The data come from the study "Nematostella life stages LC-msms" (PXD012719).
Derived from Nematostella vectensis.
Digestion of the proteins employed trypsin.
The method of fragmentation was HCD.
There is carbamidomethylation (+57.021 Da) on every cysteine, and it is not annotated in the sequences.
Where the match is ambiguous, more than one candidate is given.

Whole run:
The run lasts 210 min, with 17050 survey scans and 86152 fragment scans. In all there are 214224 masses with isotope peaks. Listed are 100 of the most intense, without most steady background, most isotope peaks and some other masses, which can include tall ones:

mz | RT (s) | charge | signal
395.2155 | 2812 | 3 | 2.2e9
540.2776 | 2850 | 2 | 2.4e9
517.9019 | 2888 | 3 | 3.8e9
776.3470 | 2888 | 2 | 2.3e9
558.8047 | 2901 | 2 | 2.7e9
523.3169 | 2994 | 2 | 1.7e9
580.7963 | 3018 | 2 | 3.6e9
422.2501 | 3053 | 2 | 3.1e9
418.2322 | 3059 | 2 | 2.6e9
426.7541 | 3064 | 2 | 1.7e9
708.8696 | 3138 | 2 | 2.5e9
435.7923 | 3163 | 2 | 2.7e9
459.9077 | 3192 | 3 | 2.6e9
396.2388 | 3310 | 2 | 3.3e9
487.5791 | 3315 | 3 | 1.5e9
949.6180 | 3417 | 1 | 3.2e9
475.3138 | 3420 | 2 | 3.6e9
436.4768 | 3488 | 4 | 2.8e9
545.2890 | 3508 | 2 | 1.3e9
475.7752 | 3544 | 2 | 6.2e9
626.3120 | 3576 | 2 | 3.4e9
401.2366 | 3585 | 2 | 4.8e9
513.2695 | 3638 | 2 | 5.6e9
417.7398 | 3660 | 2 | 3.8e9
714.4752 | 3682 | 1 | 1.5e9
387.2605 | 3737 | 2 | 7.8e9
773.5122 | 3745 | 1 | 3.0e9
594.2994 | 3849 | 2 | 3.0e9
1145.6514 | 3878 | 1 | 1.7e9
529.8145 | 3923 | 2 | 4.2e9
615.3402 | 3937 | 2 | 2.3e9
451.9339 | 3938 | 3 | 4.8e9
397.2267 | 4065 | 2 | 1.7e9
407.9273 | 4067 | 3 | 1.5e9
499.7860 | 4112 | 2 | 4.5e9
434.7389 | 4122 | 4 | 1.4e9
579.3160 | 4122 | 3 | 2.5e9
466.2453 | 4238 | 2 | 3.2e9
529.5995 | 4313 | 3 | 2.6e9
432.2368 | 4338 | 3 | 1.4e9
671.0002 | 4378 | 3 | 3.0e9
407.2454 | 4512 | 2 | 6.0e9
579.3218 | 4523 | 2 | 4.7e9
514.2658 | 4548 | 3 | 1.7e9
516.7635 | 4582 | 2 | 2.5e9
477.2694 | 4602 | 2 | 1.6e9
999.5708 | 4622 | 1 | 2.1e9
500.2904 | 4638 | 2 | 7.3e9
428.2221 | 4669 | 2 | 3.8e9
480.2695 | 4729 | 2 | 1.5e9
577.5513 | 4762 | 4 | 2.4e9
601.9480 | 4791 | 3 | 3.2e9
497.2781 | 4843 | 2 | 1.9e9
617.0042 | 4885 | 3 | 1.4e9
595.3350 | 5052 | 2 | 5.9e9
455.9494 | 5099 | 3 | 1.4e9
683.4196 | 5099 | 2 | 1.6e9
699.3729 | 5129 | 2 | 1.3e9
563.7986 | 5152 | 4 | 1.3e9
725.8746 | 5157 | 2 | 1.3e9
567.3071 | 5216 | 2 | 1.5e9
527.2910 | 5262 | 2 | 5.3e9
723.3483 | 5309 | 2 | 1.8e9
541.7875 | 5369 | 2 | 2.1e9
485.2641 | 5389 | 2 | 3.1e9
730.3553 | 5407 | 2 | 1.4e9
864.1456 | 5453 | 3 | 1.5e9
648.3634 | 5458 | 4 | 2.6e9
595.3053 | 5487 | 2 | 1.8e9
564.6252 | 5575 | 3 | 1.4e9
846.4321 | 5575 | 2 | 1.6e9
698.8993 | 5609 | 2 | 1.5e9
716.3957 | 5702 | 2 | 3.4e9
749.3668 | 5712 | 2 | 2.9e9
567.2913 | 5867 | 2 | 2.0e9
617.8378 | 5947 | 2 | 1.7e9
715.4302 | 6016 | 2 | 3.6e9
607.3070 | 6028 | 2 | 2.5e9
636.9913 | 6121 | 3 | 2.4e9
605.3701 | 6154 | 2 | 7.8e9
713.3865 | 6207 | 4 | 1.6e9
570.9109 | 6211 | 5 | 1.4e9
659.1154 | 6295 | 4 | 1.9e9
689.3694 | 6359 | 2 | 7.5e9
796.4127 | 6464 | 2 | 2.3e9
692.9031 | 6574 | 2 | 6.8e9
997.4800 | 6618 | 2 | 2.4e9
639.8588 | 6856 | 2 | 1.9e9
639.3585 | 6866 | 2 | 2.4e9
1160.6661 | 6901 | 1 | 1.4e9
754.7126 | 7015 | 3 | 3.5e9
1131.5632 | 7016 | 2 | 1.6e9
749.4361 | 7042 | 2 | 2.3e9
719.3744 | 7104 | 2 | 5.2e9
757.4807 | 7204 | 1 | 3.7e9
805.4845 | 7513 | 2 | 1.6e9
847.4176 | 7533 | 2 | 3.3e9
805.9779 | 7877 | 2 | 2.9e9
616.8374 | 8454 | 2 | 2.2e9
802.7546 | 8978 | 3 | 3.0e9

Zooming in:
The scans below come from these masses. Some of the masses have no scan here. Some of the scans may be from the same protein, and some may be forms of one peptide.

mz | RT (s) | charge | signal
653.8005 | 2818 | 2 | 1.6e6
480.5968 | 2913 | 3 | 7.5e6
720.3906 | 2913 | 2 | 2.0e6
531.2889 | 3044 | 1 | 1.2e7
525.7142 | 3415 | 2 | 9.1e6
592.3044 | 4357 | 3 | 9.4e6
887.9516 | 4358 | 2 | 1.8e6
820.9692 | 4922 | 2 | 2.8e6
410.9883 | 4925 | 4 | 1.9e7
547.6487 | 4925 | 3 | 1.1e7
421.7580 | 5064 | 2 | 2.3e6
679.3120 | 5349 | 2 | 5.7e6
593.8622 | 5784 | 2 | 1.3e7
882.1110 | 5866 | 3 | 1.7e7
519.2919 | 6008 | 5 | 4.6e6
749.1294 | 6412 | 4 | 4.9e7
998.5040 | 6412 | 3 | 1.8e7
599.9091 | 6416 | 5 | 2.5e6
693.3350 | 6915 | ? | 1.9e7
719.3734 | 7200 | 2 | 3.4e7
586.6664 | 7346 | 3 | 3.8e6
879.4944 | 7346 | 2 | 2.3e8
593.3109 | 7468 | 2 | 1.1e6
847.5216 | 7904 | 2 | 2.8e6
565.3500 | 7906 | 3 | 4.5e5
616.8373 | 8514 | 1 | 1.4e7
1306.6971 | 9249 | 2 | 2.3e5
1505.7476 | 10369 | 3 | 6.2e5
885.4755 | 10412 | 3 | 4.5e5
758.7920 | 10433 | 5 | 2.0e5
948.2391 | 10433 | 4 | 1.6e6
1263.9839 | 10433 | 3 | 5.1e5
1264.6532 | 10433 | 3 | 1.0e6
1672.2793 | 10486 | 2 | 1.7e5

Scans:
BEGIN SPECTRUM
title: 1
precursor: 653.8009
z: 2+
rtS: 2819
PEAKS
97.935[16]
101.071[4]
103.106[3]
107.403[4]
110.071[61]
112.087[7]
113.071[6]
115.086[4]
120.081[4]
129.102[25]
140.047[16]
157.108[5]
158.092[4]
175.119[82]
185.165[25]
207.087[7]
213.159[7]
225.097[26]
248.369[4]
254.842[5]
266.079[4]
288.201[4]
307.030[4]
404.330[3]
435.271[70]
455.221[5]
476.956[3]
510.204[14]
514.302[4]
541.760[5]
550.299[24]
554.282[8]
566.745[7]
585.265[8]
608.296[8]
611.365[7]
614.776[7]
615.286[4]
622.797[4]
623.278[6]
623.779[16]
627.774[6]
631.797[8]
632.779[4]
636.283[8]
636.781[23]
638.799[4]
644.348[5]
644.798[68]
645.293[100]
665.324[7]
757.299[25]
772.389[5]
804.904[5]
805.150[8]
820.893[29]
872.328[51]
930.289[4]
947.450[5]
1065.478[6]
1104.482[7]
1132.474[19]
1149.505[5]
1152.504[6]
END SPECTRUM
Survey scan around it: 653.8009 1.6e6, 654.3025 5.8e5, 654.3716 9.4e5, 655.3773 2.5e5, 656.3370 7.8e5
Candidates, best first:
- HSTCRDDFLR, high, 99%
Protein: Large ribosomal subunit protein eL21 (NEMVEDRAFT_v1g237086, A7SBD1)
Ions assigned: imm(H) 110.071 | imm(R-NH3) 112.087 | imm(F) 120.081 | y1-H2O 157.108 | y1-NH3 158.092 | y1 175.119 | b2-H2O 207.087 | b2 225.097 | y2 288.201 | y3 435.271 | b8++ 510.204 | y8++ 541.760 | y4 550.299 | b9++ 566.745 | y9++ 585.265 | prec-H2O++ 644.798 | prec-NH3++ 645.293 | y5 665.324 | b6 757.299 | b7 872.328 | y8-NH3 1065.478 | a9 1104.482 | b9 1132.474 | y9-NH3 1152.504

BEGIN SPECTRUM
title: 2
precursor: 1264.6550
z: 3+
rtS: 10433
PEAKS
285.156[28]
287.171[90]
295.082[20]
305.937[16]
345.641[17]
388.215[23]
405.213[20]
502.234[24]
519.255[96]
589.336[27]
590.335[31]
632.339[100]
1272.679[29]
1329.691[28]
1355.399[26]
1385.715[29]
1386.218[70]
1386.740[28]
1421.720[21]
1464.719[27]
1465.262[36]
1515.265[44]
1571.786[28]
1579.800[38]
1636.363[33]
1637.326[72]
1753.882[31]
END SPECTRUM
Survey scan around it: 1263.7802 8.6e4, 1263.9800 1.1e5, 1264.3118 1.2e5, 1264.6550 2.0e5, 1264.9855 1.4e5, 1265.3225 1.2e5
Candidates, best first:
- NGLSFIETSALDSTNVEVAFHNILTEIYHIVSQK as its M+2 isotope, low, 55%
- something unlisted, low, 45%
Protein: Ras-related protein Rab-11A (NEMVEDRAFT_v1g193205, A7ST02), if the peptide is right
Ions assigned: b3 285.156 | int GLSF 405.213 | b5-NH3 502.234 | b5 519.255 | b6 632.339 | y24++ 1385.715 | y24++ iso1 1386.218 | y27++ 1515.265 | y28++ 1579.800 | y29++ 1636.363

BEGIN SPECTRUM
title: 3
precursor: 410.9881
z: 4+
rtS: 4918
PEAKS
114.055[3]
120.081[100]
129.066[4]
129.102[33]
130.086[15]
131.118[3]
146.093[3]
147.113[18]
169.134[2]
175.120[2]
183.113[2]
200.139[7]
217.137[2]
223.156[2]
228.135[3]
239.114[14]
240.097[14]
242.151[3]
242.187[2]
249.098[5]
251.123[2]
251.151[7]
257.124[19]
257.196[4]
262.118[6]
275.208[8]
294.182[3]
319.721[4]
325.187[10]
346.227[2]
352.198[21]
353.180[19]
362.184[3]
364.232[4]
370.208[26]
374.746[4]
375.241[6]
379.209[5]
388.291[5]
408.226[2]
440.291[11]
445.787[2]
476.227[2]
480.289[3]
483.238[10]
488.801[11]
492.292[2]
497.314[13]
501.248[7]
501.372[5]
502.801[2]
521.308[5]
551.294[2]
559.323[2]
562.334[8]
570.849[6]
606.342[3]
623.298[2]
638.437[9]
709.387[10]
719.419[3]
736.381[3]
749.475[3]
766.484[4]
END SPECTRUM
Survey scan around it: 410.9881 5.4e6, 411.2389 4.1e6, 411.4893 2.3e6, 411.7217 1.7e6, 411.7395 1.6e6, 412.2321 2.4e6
Candidates, best first:
- QQIMFNLQHLIKK, high, 99%
Protein: methylmalonate-semialdehyde dehydrogenase (CoA acylating) (NEMVEDRAFT_v1g177644, A7RGP1)
Ions assigned: imm(F) 120.081 | y1-H2O 129.102 | y1-NH3 130.086 | y1 147.113 | int NL-CO 200.139 | int HL-CO 223.156 | int NL 228.135 | b2-H2O 239.114 | b2-NH3 240.097 | int QI 242.151 | int IK 242.187 | int HL 251.151 | b2 257.124 | y2-H2O 257.196 | int FN 262.118 | y2 275.208 | y5++ 319.721 | b3-H2O 352.198 | b3-NH3 353.180 | int HLI 364.232 | b3 370.208 | y6-NH3++ 375.241 | int LQH 379.209 | y3 388.291 | y7++ 440.291 | b4-H2O 483.238 | y8-NH3++ 488.801 | int LQHL 492.292 | y8++ 497.314 | b4 501.248 | y4 501.372 | y9-NH3++ 562.334 | y9++ 570.849 | y5 638.437

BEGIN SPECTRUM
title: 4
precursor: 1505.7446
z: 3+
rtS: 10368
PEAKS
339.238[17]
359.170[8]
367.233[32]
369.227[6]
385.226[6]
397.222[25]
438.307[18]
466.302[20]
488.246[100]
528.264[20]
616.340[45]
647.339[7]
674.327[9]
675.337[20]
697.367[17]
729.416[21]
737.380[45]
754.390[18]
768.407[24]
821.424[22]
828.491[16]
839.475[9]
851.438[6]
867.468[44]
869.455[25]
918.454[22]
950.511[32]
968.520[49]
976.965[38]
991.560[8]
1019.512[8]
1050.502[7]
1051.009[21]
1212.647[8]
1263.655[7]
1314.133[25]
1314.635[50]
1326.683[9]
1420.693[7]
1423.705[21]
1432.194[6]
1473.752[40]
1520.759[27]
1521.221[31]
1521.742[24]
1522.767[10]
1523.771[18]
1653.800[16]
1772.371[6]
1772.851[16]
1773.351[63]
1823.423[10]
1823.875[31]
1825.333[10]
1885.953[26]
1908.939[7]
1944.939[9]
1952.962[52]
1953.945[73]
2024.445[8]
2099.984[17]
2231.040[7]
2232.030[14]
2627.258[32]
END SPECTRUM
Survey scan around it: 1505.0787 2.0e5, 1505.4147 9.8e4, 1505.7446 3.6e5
Candidates, best first:
- VPLGVCAGITPFNFPAMIPLWMFPMAMVCGNTYVIKPSER as its M+3 isotope, fairly high, 95%
Protein: methylmalonate-semialdehyde dehydrogenase (CoA acylating) (NEMVEDRAFT_v1g177644, A7RGP1)
Ions assigned: a4 339.238 | int PFN 359.170 | b4 367.233 | int PLW 397.222 | a5 438.307 | b5 466.302 | y4 488.246 | int PLWM 528.264 | y5 616.340 | int PFNFPA 674.327 | b7 697.367 | y6 729.416 | b8 754.390 | y7 828.491 | a9 839.475 | b9 867.468 | b10-H2O 950.511 | b10 968.520 | y17++ 976.965 | y8 991.560 | y18++ 1050.502 | y18++ iso1 1051.009 | b12 1212.647 | y11 1263.655 | y22++ 1314.133 | y22++ iso1 1314.635 | b13 1326.683 | y12 1423.705 | b14 1473.752 | y13 1522.767 | y13 iso1 1523.771 | y14 1653.800 | b18 1885.953 | y18 2099.984 | y19 2231.040 | y19 iso1 2232.030 | y22 2627.258

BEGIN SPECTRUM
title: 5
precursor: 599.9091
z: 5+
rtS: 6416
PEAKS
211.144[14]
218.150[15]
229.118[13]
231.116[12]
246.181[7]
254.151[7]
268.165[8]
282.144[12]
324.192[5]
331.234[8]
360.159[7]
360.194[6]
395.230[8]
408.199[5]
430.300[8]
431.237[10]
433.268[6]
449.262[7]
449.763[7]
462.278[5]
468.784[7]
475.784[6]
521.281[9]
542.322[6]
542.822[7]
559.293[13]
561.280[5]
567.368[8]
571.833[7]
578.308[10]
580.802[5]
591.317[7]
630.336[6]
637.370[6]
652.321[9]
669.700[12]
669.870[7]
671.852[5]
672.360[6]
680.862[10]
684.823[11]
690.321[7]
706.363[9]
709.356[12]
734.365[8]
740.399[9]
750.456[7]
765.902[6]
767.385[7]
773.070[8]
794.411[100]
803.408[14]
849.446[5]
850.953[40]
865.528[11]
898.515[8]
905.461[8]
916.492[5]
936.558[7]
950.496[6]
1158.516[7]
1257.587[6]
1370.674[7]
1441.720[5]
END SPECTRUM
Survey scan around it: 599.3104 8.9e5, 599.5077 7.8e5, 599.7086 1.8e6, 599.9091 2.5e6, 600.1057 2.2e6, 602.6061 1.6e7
Candidates, best first:
- NHGVIMPDANKENTINQLVGAAFGAAGQR as its M+2 isotope, medium, 80%
- something unlisted, very low, 20%
Protein: methylmalonate-semialdehyde dehydrogenase (CoA acylating) (NEMVEDRAFT_v1g177644, A7RGP1), if the peptide is right
Ions assigned: y3 360.194 | b4 408.199 | y4 431.237 | b5 521.281 | y6 559.293 | b6 652.321 | y14-NH3++ 671.852 | y7 706.363 | y10 905.461

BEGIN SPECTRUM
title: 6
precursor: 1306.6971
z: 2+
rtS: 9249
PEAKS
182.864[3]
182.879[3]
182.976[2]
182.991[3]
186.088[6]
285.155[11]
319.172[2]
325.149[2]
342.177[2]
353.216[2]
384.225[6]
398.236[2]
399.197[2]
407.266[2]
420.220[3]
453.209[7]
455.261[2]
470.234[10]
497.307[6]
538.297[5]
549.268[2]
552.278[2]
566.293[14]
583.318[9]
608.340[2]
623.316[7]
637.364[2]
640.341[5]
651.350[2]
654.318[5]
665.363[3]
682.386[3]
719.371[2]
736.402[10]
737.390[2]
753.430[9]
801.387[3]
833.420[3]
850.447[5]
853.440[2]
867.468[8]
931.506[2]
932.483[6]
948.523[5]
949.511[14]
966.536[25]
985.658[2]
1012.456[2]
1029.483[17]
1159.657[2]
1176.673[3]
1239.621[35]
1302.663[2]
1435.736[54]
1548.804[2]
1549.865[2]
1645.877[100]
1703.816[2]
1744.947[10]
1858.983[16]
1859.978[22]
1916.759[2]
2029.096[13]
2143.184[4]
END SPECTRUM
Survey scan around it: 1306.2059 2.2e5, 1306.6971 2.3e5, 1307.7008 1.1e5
Candidates, best first:
- ANVGQIGINVPIPVPLPMFSFTGSR as its M+1 isotope, fairly high, 90%
Protein: methylmalonate-semialdehyde dehydrogenase (CoA acylating) (NEMVEDRAFT_v1g177644, A7RGP1)
Ions assigned: b2 186.088 | b3 285.155 | y3 319.172 | b4-NH3 325.149 | b4 342.177 | int GINV 384.225 | int NVGQ 399.197 | int VPIP 407.266 | y4 420.220 | b5-NH3 453.209 | b5 470.234 | b6-NH3 566.293 | b6 583.318 | b7-NH3 623.316 | b7 640.341 | y6 654.318 | b8-NH3 736.402 | b8 753.430 | y7 801.387 | b9-NH3 850.447 | b9 867.468 | b10-H2O 948.523 | b10-NH3 949.511 | b10 966.536 | y9-NH3 1012.456 | y9 1029.483 | b12-NH3 1159.657 | b12 1176.673 | y11 1239.621 | y13 1435.736 | y15 1645.877 | y16 1744.947 | y17 1858.983 | y17 iso1 1859.978 | y19 2029.096

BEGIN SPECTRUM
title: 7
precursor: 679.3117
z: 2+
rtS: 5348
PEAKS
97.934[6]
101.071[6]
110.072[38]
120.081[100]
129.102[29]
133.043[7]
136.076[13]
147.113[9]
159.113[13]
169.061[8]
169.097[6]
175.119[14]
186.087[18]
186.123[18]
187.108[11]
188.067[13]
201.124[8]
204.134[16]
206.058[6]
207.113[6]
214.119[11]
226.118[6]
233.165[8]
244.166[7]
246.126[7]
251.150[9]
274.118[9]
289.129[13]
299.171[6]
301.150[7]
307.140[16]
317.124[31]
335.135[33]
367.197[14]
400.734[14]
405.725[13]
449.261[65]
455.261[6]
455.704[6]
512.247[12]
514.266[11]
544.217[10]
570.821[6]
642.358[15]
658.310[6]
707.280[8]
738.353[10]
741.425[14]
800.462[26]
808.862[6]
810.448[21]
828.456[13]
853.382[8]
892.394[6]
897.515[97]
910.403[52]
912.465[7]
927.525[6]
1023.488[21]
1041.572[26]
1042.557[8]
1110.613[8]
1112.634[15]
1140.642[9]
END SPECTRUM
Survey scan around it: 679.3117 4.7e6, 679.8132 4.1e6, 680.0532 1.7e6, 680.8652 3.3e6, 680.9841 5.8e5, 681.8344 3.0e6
Candidates, best first:
- (+43.01)-GSFLGDSHFYGK, medium, 80%
- something unlisted, very low, 20%
Protein: methylmalonate-semialdehyde dehydrogenase (CoA acylating) (NEMVEDRAFT_v1g177644, A7RGP1), if the peptide is right
Ions assigned: imm(H) 110.072 | imm(F) 120.081 | y1-H2O 129.102 | imm(Y) 136.076 | y1 147.113 | y2-H2O 186.123 | y2-NH3 187.108 | b2 188.067 | y2 204.134 | a3 307.140 | b3-H2O 317.124 | b3 335.135 | y3 367.197 | y8++ 455.704 | y9++ 512.247 | y4 514.266 | y6 738.353 | y7 853.382 | y8-H2O 892.394 | y8 910.403 | y9 1023.488

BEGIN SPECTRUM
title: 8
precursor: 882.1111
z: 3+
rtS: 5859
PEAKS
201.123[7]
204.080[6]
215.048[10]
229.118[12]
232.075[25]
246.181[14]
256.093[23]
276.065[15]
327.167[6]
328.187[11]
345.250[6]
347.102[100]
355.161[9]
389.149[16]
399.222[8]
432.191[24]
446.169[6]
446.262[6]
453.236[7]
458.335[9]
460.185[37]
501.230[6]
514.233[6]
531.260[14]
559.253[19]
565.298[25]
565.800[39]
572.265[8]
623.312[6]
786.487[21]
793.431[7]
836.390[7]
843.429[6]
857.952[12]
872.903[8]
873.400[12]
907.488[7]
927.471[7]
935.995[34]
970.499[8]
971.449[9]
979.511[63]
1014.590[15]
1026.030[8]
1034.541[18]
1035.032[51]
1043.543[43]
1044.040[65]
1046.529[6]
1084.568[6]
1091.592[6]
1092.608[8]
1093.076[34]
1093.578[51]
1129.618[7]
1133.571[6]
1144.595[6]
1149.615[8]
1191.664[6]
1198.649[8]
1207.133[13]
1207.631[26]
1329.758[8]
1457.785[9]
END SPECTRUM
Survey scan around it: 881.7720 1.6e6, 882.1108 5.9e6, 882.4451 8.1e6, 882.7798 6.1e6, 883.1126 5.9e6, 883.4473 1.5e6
Candidates, best first:
- ACDLVQSGVEQGASLDLDGRDIVVK, high, 99%
Protein: methylmalonate-semialdehyde dehydrogenase (CoA acylating) (NEMVEDRAFT_v1g177644, A7RGP1)
Ions assigned: int SL 201.123 | a2 204.080 | int DL 229.118 | b2 232.075 | y2 246.181 | int CD 276.065 | int DLV 328.187 | y3 345.250 | b3 347.102 | int CDL 389.149 | a4 432.191 | y4 458.335 | b4 460.185 | a5 531.260 | b5 559.253 | y7 786.487 | y15++ 793.431 | y16++ 857.952 | y17++ 907.488 | y18++ 935.995 | y19-H2O++ 970.499 | y19++ 979.511 | y9 1014.590 | y20-H2O++ 1034.541 | y20-NH3++ 1035.032 | y20++ 1043.543 | y20++ iso1 1044.040 | y21-NH3++ 1084.568 | y21++ 1093.076 | y21++ iso1 1093.578 | y10 1129.618 | y22++ 1149.615 | y23++ 1207.133 | y23++ iso1 1207.631 | y14 1457.785

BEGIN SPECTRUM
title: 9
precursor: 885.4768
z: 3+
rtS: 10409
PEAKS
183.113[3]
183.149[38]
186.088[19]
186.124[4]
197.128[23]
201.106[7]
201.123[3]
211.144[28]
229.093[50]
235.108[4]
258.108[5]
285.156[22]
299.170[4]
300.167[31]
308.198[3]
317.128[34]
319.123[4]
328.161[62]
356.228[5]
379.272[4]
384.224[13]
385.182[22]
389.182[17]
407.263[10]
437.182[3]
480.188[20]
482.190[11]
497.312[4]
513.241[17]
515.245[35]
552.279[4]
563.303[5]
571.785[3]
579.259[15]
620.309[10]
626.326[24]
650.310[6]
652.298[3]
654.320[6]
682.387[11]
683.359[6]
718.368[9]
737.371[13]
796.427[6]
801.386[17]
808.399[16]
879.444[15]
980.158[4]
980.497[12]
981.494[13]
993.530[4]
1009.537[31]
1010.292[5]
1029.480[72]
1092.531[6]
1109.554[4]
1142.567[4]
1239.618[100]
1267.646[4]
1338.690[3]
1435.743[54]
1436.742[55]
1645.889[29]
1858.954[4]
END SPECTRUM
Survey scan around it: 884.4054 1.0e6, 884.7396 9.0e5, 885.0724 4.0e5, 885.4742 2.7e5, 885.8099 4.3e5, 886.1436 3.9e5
Candidates, best first:
- (+43.01)-ANVGQIGINVPIPVPLPMFSFTGSR, fairly high, 90%
Protein: methylmalonate-semialdehyde dehydrogenase (CoA acylating) (NEMVEDRAFT_v1g177644, A7RGP1)
Ions assigned: int PI-CO 183.149 | int GQ 186.088 | int VP 197.128 | int PI 211.144 | b2 229.093 | int FS 235.108 | int VGQ 285.156 | int GQI 299.170 | a3 300.167 | int PIP 308.198 | b3 328.161 | int GINV 384.224 | b4 385.182 | int VPIP 407.263 | b5 513.241 | y9++ 515.245 | y10++ 571.785 | y11++ 620.309 | b6 626.326 | y6 654.320 | y13++ 718.368 | b8 796.427 | y7 801.386 | b10 1009.537 | y9 1029.480 | y10 1142.567 | y11 1239.618 | y12 1338.690 | y13 1435.743 | y13 iso1 1436.742 | y15 1645.889

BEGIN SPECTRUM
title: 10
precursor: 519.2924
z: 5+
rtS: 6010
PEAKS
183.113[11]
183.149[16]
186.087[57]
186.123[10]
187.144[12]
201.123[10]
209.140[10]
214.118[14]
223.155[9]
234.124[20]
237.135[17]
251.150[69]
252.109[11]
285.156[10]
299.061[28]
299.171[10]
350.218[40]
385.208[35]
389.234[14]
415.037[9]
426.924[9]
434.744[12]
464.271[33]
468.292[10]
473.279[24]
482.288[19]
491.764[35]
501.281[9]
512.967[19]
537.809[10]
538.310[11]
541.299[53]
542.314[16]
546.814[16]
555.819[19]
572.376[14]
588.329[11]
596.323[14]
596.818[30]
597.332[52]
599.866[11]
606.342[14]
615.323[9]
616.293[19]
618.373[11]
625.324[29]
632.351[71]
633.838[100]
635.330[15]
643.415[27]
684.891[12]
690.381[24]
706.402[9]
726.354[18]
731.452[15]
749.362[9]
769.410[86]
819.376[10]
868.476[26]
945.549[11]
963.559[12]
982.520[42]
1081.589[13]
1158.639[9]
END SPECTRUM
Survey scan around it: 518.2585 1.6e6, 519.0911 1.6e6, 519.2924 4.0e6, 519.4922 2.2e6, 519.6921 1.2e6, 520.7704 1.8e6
Candidates, best first: not identified

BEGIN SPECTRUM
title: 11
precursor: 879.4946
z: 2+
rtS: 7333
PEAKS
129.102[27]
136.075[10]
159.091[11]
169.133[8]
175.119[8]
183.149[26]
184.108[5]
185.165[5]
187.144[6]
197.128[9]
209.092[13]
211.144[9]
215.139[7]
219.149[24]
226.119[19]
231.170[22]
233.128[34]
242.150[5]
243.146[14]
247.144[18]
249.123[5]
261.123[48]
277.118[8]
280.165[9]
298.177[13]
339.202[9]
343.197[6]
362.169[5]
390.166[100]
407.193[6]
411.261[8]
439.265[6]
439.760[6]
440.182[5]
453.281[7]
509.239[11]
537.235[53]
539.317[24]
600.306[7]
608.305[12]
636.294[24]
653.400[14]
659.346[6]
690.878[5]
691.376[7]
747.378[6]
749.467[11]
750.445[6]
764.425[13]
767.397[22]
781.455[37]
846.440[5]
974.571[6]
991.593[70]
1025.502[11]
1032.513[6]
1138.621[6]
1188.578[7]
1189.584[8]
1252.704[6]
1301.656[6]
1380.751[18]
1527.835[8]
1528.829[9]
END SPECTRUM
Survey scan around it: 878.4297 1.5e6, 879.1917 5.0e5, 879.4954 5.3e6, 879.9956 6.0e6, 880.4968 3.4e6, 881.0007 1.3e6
Candidates, best first:
- NKPVTLQPIPYEFVI, high, 99%
Protein: Large ribosomal subunit protein eL21 (NEMVEDRAFT_v1g237086, A7SBD1)
Ions assigned: imm(Y) 136.075 | b2-NH3 226.119 | y2 231.170 | b2 243.146 | int PVT-H2O 280.165 | int PVT 298.177 | int LQP 339.202 | int TLQ 343.197 | int PYE 390.166 | int PVTL 411.261 | b4 439.265 | b8++ 439.760 | int YEF 440.182 | int PYEF 537.235 | int PVTLQ 539.317 | int PIPYE 600.306 | b6 653.400 | b12++ 690.878 | b12++ iso1 691.376 | b13++ 764.425 | y6 767.397 | b7 781.455 | b9-NH3 974.571 | b9 991.593 | b12 1380.751 | b13 1527.835 | b13 iso1 1528.829

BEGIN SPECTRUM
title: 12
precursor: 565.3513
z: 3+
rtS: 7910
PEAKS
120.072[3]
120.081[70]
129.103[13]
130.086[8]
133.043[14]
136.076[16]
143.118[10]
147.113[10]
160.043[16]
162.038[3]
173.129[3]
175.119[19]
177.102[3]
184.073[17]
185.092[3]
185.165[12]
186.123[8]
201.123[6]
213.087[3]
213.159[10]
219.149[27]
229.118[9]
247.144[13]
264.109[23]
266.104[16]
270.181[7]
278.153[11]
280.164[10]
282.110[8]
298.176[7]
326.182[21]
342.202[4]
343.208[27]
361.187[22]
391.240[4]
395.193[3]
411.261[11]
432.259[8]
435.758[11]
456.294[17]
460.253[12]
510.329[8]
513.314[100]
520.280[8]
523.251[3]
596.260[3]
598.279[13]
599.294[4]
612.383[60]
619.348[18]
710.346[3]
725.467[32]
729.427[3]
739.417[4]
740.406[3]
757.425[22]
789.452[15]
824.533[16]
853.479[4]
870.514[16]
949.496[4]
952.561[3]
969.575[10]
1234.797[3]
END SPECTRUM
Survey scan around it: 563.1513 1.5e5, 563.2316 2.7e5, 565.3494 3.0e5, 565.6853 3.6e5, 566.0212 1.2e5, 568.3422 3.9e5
Candidates, best first:
- FVNVPTVIVLVGLPAR, high, 99%
Protein: 6-phosphofructo-2-kinase domain-containing protein (NEMVEDRAFT_v1g172607, A7SNT5)
Ions assigned: imm(F) 120.081 | int TV-CO 173.129 | y1 175.119 | int VI-CO 185.165 | int TV 201.123 | int VI 213.159 | a2 219.149 | b2 247.144 | int LVG 270.181 | int VPT-H2O 280.164 | int VPT 298.176 | y3-NH3 326.182 | y3 343.208 | b3 361.187 | int PTVI 411.261 | a4 432.259 | y4 456.294 | b4 460.253 | y10-NH3++ 510.329 | y5 513.314 | y6 612.383 | y7 725.467 | a7 729.427 | b7-H2O 739.417 | b7 757.425 | y8 824.533 | b8-NH3 853.479 | b8 870.514 | b9 969.575 | y12 1234.797

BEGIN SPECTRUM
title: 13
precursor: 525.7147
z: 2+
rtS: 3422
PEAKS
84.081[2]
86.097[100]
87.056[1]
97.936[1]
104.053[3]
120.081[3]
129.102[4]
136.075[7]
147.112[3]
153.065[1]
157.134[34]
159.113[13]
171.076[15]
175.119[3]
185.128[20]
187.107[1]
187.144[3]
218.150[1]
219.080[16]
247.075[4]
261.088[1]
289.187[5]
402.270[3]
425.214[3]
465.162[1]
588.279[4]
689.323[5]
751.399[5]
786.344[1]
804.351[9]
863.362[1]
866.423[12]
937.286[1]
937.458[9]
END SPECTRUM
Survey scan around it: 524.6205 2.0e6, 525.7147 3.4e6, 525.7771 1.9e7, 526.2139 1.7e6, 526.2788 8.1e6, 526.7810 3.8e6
Candidates, best first:
- DMDTYSYR, high, 99%
Protein: methylmalonate-semialdehyde dehydrogenase (CoA acylating) (NEMVEDRAFT_v1g177644, A7RGP1)
Ions assigned: imm(M) 104.053 | imm(Y) 136.075 | y1 175.119 | a2 219.080 | b2 247.075 | y3 425.214 | y4 588.279 | y5 689.323 | y6-H2O 786.344 | y6 804.351

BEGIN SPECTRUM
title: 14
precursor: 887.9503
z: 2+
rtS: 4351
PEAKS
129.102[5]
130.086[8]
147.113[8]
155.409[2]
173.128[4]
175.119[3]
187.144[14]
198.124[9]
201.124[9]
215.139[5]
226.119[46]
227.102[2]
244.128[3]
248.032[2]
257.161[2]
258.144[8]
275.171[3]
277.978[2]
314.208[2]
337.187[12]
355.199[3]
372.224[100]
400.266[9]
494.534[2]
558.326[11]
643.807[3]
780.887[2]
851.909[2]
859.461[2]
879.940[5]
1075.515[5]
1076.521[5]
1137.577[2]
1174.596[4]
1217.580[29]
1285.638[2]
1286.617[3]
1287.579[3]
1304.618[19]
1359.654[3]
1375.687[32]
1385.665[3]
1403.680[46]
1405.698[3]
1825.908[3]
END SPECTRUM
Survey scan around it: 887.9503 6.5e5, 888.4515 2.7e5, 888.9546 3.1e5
Candidates, best first:
- TITSLWRDEDSVPQK, fairly high, 90%
Protein: methylmalonate-semialdehyde dehydrogenase (CoA acylating) (NEMVEDRAFT_v1g177644, A7RGP1)
Ions assigned: y1-H2O 129.102 | y1-NH3 130.086 | y1 147.113 | int SL-CO 173.128 | a2 187.144 | int PQ-CO 198.124 | int SL 201.124 | b2 215.139 | int PQ 226.119 | y2-H2O 257.161 | y2-NH3 258.144 | y2 275.171 | y3-NH3 355.199 | y3 372.224 | y5 558.326 | b11-H2O++ 643.807 | y13++ 780.887 | b10 1217.580 | b11-NH3 1287.579 | b11 1304.618 | a12 1375.687 | b12-H2O 1385.665 | b12 1403.680

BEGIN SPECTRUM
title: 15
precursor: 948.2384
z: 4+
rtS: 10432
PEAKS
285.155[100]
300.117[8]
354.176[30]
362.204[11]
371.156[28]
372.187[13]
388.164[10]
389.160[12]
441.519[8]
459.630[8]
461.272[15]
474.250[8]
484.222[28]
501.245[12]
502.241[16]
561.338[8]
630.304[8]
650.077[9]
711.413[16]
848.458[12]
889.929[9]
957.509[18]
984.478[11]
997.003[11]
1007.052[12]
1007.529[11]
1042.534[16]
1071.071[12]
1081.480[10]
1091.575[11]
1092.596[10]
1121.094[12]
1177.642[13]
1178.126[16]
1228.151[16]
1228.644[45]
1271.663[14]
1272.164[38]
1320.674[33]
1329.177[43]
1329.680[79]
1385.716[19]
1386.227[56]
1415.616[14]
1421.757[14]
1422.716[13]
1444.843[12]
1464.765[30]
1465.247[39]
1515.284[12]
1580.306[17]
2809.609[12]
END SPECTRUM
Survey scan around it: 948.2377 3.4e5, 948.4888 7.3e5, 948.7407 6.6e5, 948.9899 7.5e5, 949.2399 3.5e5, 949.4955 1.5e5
Candidates, best first:
- NGLSFIETSALDSTNVEVAFHNILTEIYHIVSQK, fairly high, 90%
Protein: Ras-related protein Rab-11A (NEMVEDRAFT_v1g193205, A7ST02)
Ions assigned: b3 285.155 | b4-H2O 354.176 | y3 362.204 | b4 372.187 | y4 461.272 | b5-H2O 501.245 | y6 711.413 | y18++ 1071.071 | y20++ 1177.642 | y21++ 1228.151 | y22++ 1271.663 | y22++ iso1 1272.164 | y23-NH3++ 1320.674 | y23++ 1329.177 | y23++ iso1 1329.680 | y24++ 1385.716 | y24++ iso1 1386.227 | y26++ 1464.765 | y27++ 1515.284

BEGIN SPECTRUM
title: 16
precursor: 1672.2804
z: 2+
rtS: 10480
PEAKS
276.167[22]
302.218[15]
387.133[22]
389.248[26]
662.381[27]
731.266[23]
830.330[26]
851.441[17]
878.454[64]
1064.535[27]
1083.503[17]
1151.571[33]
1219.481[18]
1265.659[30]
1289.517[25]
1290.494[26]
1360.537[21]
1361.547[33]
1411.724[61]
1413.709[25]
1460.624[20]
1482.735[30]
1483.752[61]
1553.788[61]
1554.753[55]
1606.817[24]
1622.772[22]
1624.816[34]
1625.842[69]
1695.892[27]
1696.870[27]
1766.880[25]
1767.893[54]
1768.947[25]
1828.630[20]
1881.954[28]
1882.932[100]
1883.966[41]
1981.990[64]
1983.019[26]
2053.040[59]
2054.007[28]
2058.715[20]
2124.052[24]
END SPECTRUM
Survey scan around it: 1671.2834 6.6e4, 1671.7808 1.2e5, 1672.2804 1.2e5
Candidates, best first:
- VPECTQDEMQAAVDAAAAAFLSWSESSVLTR as its M+3 isotope, high, 98%
Protein: methylmalonate-semialdehyde dehydrogenase (CoA acylating) (NEMVEDRAFT_v1g177644, A7RGP1)
Ions assigned: y2 276.167 | int PEC 387.133 | y3 389.248 | y6 662.381 | int PECTQD 731.266 | b7 830.330 | y8 878.454 | y9 1064.535 | y10 1151.571 | b11 1289.517 | b12 1360.537 | b12 iso1 1361.547 | y12 1411.724 | y13 1482.735 | y13 iso1 1483.752 | y14 1553.788 | y15-H2O 1606.817 | y15 1624.816 | y16 1695.892 | y17 1766.880 | y17 iso1 1767.893 | y18 1881.954

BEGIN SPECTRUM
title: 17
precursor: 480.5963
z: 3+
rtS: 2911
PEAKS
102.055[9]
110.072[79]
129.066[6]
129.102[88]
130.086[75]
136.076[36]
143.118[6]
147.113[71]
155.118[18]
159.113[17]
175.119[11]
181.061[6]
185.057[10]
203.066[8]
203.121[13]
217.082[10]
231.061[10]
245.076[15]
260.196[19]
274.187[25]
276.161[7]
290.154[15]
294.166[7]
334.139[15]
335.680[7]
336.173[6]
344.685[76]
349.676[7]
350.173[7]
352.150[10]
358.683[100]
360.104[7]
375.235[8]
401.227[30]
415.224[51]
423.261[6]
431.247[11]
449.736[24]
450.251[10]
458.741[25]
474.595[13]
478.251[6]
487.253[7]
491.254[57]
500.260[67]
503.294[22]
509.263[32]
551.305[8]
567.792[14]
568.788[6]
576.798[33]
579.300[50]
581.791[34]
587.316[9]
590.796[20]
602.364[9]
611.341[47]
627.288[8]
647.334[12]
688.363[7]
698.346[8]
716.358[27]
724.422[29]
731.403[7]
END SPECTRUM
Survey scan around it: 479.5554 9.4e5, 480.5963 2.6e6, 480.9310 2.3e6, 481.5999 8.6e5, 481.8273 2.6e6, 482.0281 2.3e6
Candidates, best first:
- HRGVEHLSTYLK, high, 99%
Protein: Large ribosomal subunit protein eL21 (NEMVEDRAFT_v1g237086, A7SBD1)
Ions assigned: imm(E) 102.055 | imm(H) 110.072 | y1-H2O 129.102 | y1-NH3 130.086 | imm(Y) 136.076 | y1 147.113 | y2 260.196 | b2-H2O 276.161 | b5++ 290.154 | b2 294.166 | int STY-H2O 334.139 | b6-H2O++ 349.676 | b6-NH3++ 350.173 | int STY 352.150 | b6++ 358.683 | b7++ 415.224 | y3 423.261 | y7++ 431.247 | b8-H2O++ 449.736 | b4 450.251 | b8++ 458.741 | prec-H2O+++ 474.595 | y8-NH3++ 487.253 | b9-H2O++ 500.260 | b9++ 509.263 | a5 551.305 | b5 579.300 | b10-H2O++ 581.791 | b10++ 590.796 | y5 611.341 | b11++ 647.334 | a6 688.363 | b6-H2O 698.346 | b6 716.358 | y6 724.422

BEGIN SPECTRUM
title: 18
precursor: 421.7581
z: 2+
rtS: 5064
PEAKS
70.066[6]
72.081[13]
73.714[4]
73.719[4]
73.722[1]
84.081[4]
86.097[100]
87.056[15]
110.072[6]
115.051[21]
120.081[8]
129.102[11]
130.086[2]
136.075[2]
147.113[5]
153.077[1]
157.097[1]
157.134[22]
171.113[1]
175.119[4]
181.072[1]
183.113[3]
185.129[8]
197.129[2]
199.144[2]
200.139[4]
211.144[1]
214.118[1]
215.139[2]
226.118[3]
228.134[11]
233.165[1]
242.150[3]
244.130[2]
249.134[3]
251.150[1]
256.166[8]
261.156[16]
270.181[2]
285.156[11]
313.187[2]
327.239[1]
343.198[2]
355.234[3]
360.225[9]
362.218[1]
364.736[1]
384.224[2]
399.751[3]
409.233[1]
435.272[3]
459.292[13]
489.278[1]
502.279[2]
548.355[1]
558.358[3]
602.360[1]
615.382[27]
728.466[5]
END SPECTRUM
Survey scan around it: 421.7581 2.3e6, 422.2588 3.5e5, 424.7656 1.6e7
Candidates, best first:
- (+43.01)-ALGVVVNK, fairly high, 90%
Protein: Large ribosomal subunit protein eL21 (NEMVEDRAFT_v1g237086, A7SBD1)
Ions assigned: imm(V) 72.081 | imm(K-NH3) 84.081 | imm(L/I) 86.097 | a1 87.056 | b1 115.051 | y1-H2O 129.102 | y1-NH3 130.086 | y1 147.113 | int GV 157.097 | int LG 171.113 | int VV 199.144 | a2 200.139 | int VN 214.118 | b2 228.134 | y2-NH3 244.130 | int GVV 256.166 | y2 261.156 | int LGV 270.181 | b3 285.156 | int VVN 313.187 | y3-NH3 343.198 | int GVVV 355.234 | y3 360.225 | y7++ 364.736 | b4 384.224 | y4 459.292 | y5 558.358 | y6 615.382 | y7 728.466

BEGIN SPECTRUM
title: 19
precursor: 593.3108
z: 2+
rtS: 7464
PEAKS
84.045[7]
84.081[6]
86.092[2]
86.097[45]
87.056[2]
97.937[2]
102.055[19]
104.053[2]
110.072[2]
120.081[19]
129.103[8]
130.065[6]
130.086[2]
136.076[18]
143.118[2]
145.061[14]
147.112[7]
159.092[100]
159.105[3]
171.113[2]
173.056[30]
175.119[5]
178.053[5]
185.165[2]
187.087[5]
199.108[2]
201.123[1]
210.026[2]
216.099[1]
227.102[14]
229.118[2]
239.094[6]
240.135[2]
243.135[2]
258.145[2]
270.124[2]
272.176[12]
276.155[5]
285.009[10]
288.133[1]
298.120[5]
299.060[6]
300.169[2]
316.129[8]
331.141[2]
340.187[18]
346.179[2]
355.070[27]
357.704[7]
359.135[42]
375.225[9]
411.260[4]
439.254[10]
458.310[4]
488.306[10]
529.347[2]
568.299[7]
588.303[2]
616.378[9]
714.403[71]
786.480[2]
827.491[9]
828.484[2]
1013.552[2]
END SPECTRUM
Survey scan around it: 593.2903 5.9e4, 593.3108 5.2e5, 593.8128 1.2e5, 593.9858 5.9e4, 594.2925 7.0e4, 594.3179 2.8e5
Candidates, best first:
- (+43.01)-EWIPEIVEK, fairly high, 90%
Protein: methylmalonate-semialdehyde dehydrogenase (CoA acylating) (NEMVEDRAFT_v1g177644, A7RGP1)
Ions assigned: imm(E-H2O) 84.045 | imm(K-NH3) 84.081 | imm(L/I) 86.097 | imm(E) 102.055 | y1-H2O 129.103 | y1-NH3 130.086 | a1 145.061 | y1 147.112 | imm(W) 159.092 | b1 173.056 | int PE-CO 199.108 | int VE-CO 201.123 | int PE 227.102 | int VE 229.118 | int EI 243.135 | y2-H2O 258.145 | y2 276.155 | y5-H2O++ 300.169 | a2 331.141 | int IPE 340.187 | y6++ 357.704 | b2 359.135 | y3 375.225 | int PEIV 439.254 | y4 488.306 | int PEIVE 568.299 | y6 714.403 | y7 827.491 | y8 1013.552

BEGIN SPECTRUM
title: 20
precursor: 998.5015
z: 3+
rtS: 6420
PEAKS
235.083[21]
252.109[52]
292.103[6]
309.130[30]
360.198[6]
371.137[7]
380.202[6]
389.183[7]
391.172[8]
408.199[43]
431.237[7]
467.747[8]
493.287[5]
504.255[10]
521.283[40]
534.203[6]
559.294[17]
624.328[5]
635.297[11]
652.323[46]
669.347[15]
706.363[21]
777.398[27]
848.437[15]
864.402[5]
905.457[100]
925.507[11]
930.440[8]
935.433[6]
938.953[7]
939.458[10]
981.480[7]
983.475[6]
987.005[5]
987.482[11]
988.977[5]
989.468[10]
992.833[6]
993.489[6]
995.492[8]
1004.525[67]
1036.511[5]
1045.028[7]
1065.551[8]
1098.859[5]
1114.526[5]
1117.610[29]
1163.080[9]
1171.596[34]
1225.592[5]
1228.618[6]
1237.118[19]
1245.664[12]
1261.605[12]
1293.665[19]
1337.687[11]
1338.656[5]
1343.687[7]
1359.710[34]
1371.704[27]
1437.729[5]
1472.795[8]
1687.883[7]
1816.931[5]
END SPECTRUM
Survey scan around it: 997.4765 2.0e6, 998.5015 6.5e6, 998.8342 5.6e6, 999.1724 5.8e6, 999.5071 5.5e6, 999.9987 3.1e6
Candidates, best first:
- NHGVIMPDANKENTINQLVGAAFGAAGQR, high, 99%
Protein: methylmalonate-semialdehyde dehydrogenase (CoA acylating) (NEMVEDRAFT_v1g177644, A7RGP1)
Ions assigned: b2-NH3 235.083 | b2 252.109 | b3-NH3 292.103 | b3 309.130 | y3 360.198 | a4 380.202 | b4-NH3 391.172 | b4 408.199 | y4 431.237 | a5 493.287 | b5-NH3 504.255 | b5 521.283 | y6 559.294 | a6 624.328 | b6-NH3 635.297 | b6 652.323 | y7 706.363 | y8 777.398 | y9 848.437 | b8 864.402 | y10 905.457 | b17-NH3++ 930.440 | b9 935.433 | b17++ 938.953 | b17++ iso1 939.458 | prec-NH3+++ 992.833 | b18++ 995.492 | y11 1004.525 | b19-NH3++ 1036.511 | b19++ 1045.028 | y21++ 1065.551 | y12 1117.610 | y23-NH3++ 1163.080 | y23++ 1171.596 | y24++ 1237.118 | y13 1245.664 | y25++ 1293.665 | y14 1359.710 | y27++ 1371.704 | y15 1472.795 | y17 1687.883 | y18 1816.931

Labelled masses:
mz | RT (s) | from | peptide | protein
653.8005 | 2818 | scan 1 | HSTCRDDFLR | Large ribosomal subunit protein eL21 (A7SBD1)
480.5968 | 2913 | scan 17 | HRGVEHLSTYLK | Large ribosomal subunit protein eL21 (A7SBD1)
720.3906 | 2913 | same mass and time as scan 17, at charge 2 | HRGVEHLSTYLK | Large ribosomal subunit protein eL21 (A7SBD1)
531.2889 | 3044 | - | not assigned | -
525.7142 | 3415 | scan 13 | DMDTYSYR | methylmalonate-semialdehyde dehydrogenase (CoA acylating) (A7RGP1)
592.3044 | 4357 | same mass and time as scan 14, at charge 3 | TITSLWRDEDSVPQK | methylmalonate-semialdehyde dehydrogenase (CoA acylating) (A7RGP1)
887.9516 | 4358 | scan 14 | TITSLWRDEDSVPQK | methylmalonate-semialdehyde dehydrogenase (CoA acylating) (A7RGP1)
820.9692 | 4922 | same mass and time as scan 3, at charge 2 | QQIMFNLQHLIKK | methylmalonate-semialdehyde dehydrogenase (CoA acylating) (A7RGP1)
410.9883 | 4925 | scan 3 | QQIMFNLQHLIKK | methylmalonate-semialdehyde dehydrogenase (CoA acylating) (A7RGP1)
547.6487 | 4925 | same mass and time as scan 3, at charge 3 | QQIMFNLQHLIKK | methylmalonate-semialdehyde dehydrogenase (CoA acylating) (A7RGP1)
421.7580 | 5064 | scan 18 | (+43.01)-ALGVVVNK | Large ribosomal subunit protein eL21 (A7SBD1)
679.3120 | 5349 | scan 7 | (+43.01)-GSFLGDSHFYGK (uncertain) | methylmalonate-semialdehyde dehydrogenase (CoA acylating) (A7RGP1), if the peptide is right
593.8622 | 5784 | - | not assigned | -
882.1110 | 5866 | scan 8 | ACDLVQSGVEQGASLDLDGRDIVVK | methylmalonate-semialdehyde dehydrogenase (CoA acylating) (A7RGP1)
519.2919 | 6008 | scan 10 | not assigned | -
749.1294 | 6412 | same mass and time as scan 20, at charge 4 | NHGVIMPDANKENTINQLVGAAFGAAGQR | methylmalonate-semialdehyde dehydrogenase (CoA acylating) (A7RGP1)
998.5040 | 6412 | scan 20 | NHGVIMPDANKENTINQLVGAAFGAAGQR | methylmalonate-semialdehyde dehydrogenase (CoA acylating) (A7RGP1)
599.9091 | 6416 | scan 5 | NHGVIMPDANKENTINQLVGAAFGAAGQR as its M+2 isotope (uncertain) | methylmalonate-semialdehyde dehydrogenase (CoA acylating) (A7RGP1), if the peptide is right
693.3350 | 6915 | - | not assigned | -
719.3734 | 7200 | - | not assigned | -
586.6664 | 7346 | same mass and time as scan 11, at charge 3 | NKPVTLQPIPYEFVI | Large ribosomal subunit protein eL21 (A7SBD1)
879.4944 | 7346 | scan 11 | NKPVTLQPIPYEFVI | Large ribosomal subunit protein eL21 (A7SBD1)
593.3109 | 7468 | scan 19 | (+43.01)-EWIPEIVEK | methylmalonate-semialdehyde dehydrogenase (CoA acylating) (A7RGP1)
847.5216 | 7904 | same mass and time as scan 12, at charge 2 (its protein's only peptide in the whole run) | FVNVPTVIVLVGLPAR | 6-phosphofructo-2-kinase domain-containing protein (A7SNT5) (rests on one peptide)
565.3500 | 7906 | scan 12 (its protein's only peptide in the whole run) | FVNVPTVIVLVGLPAR | 6-phosphofructo-2-kinase domain-containing protein (A7SNT5) (rests on one peptide)
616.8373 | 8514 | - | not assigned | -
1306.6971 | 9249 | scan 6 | ANVGQIGINVPIPVPLPMFSFTGSR as its M+1 isotope | methylmalonate-semialdehyde dehydrogenase (CoA acylating) (A7RGP1)
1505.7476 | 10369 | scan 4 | VPLGVCAGITPFNFPAMIPLWMFPMAMVCGNTYVIKPSER as its M+3 isotope | methylmalonate-semialdehyde dehydrogenase (CoA acylating) (A7RGP1)
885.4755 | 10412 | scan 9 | (+43.01)-ANVGQIGINVPIPVPLPMFSFTGSR | methylmalonate-semialdehyde dehydrogenase (CoA acylating) (A7RGP1)
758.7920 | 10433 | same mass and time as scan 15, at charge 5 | NGLSFIETSALDSTNVEVAFHNILTEIYHIVSQK | Ras-related protein Rab-11A (A7ST02)
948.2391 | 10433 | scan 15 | NGLSFIETSALDSTNVEVAFHNILTEIYHIVSQK | Ras-related protein Rab-11A (A7ST02)
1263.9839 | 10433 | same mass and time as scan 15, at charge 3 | NGLSFIETSALDSTNVEVAFHNILTEIYHIVSQK | Ras-related protein Rab-11A (A7ST02)
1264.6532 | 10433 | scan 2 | NGLSFIETSALDSTNVEVAFHNILTEIYHIVSQK as its M+2 isotope (uncertain) | Ras-related protein Rab-11A (A7ST02), if the peptide is right
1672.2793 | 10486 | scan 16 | VPECTQDEMQAAVDAAAAAFLSWSESSVLTR as its M+3 isotope | methylmalonate-semialdehyde dehydrogenase (CoA acylating) (A7RGP1)

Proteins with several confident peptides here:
- Scans 1, 11, 17 and 18: 4 peptides of Large ribosomal subunit protein eL21 (NEMVEDRAFT_v1g237086, A7SBD1). These scans cover residues 21-32, 71-78, 98-107 and 146-160 of its 160 residues.
- Scans 3, 4, 6, 8, 9, 13, 14, 16, 19 and 20: 9 peptides of methylmalonate-semialdehyde dehydrogenase (CoA acylating) (NEMVEDRAFT_v1g177644, A7RGP1). These scans cover residues 67-110, 162-209, 284-312, 327-335, 363-387, 460-484 and 507-521 of its 530 residues. Scans 5 and 7 may belong here too.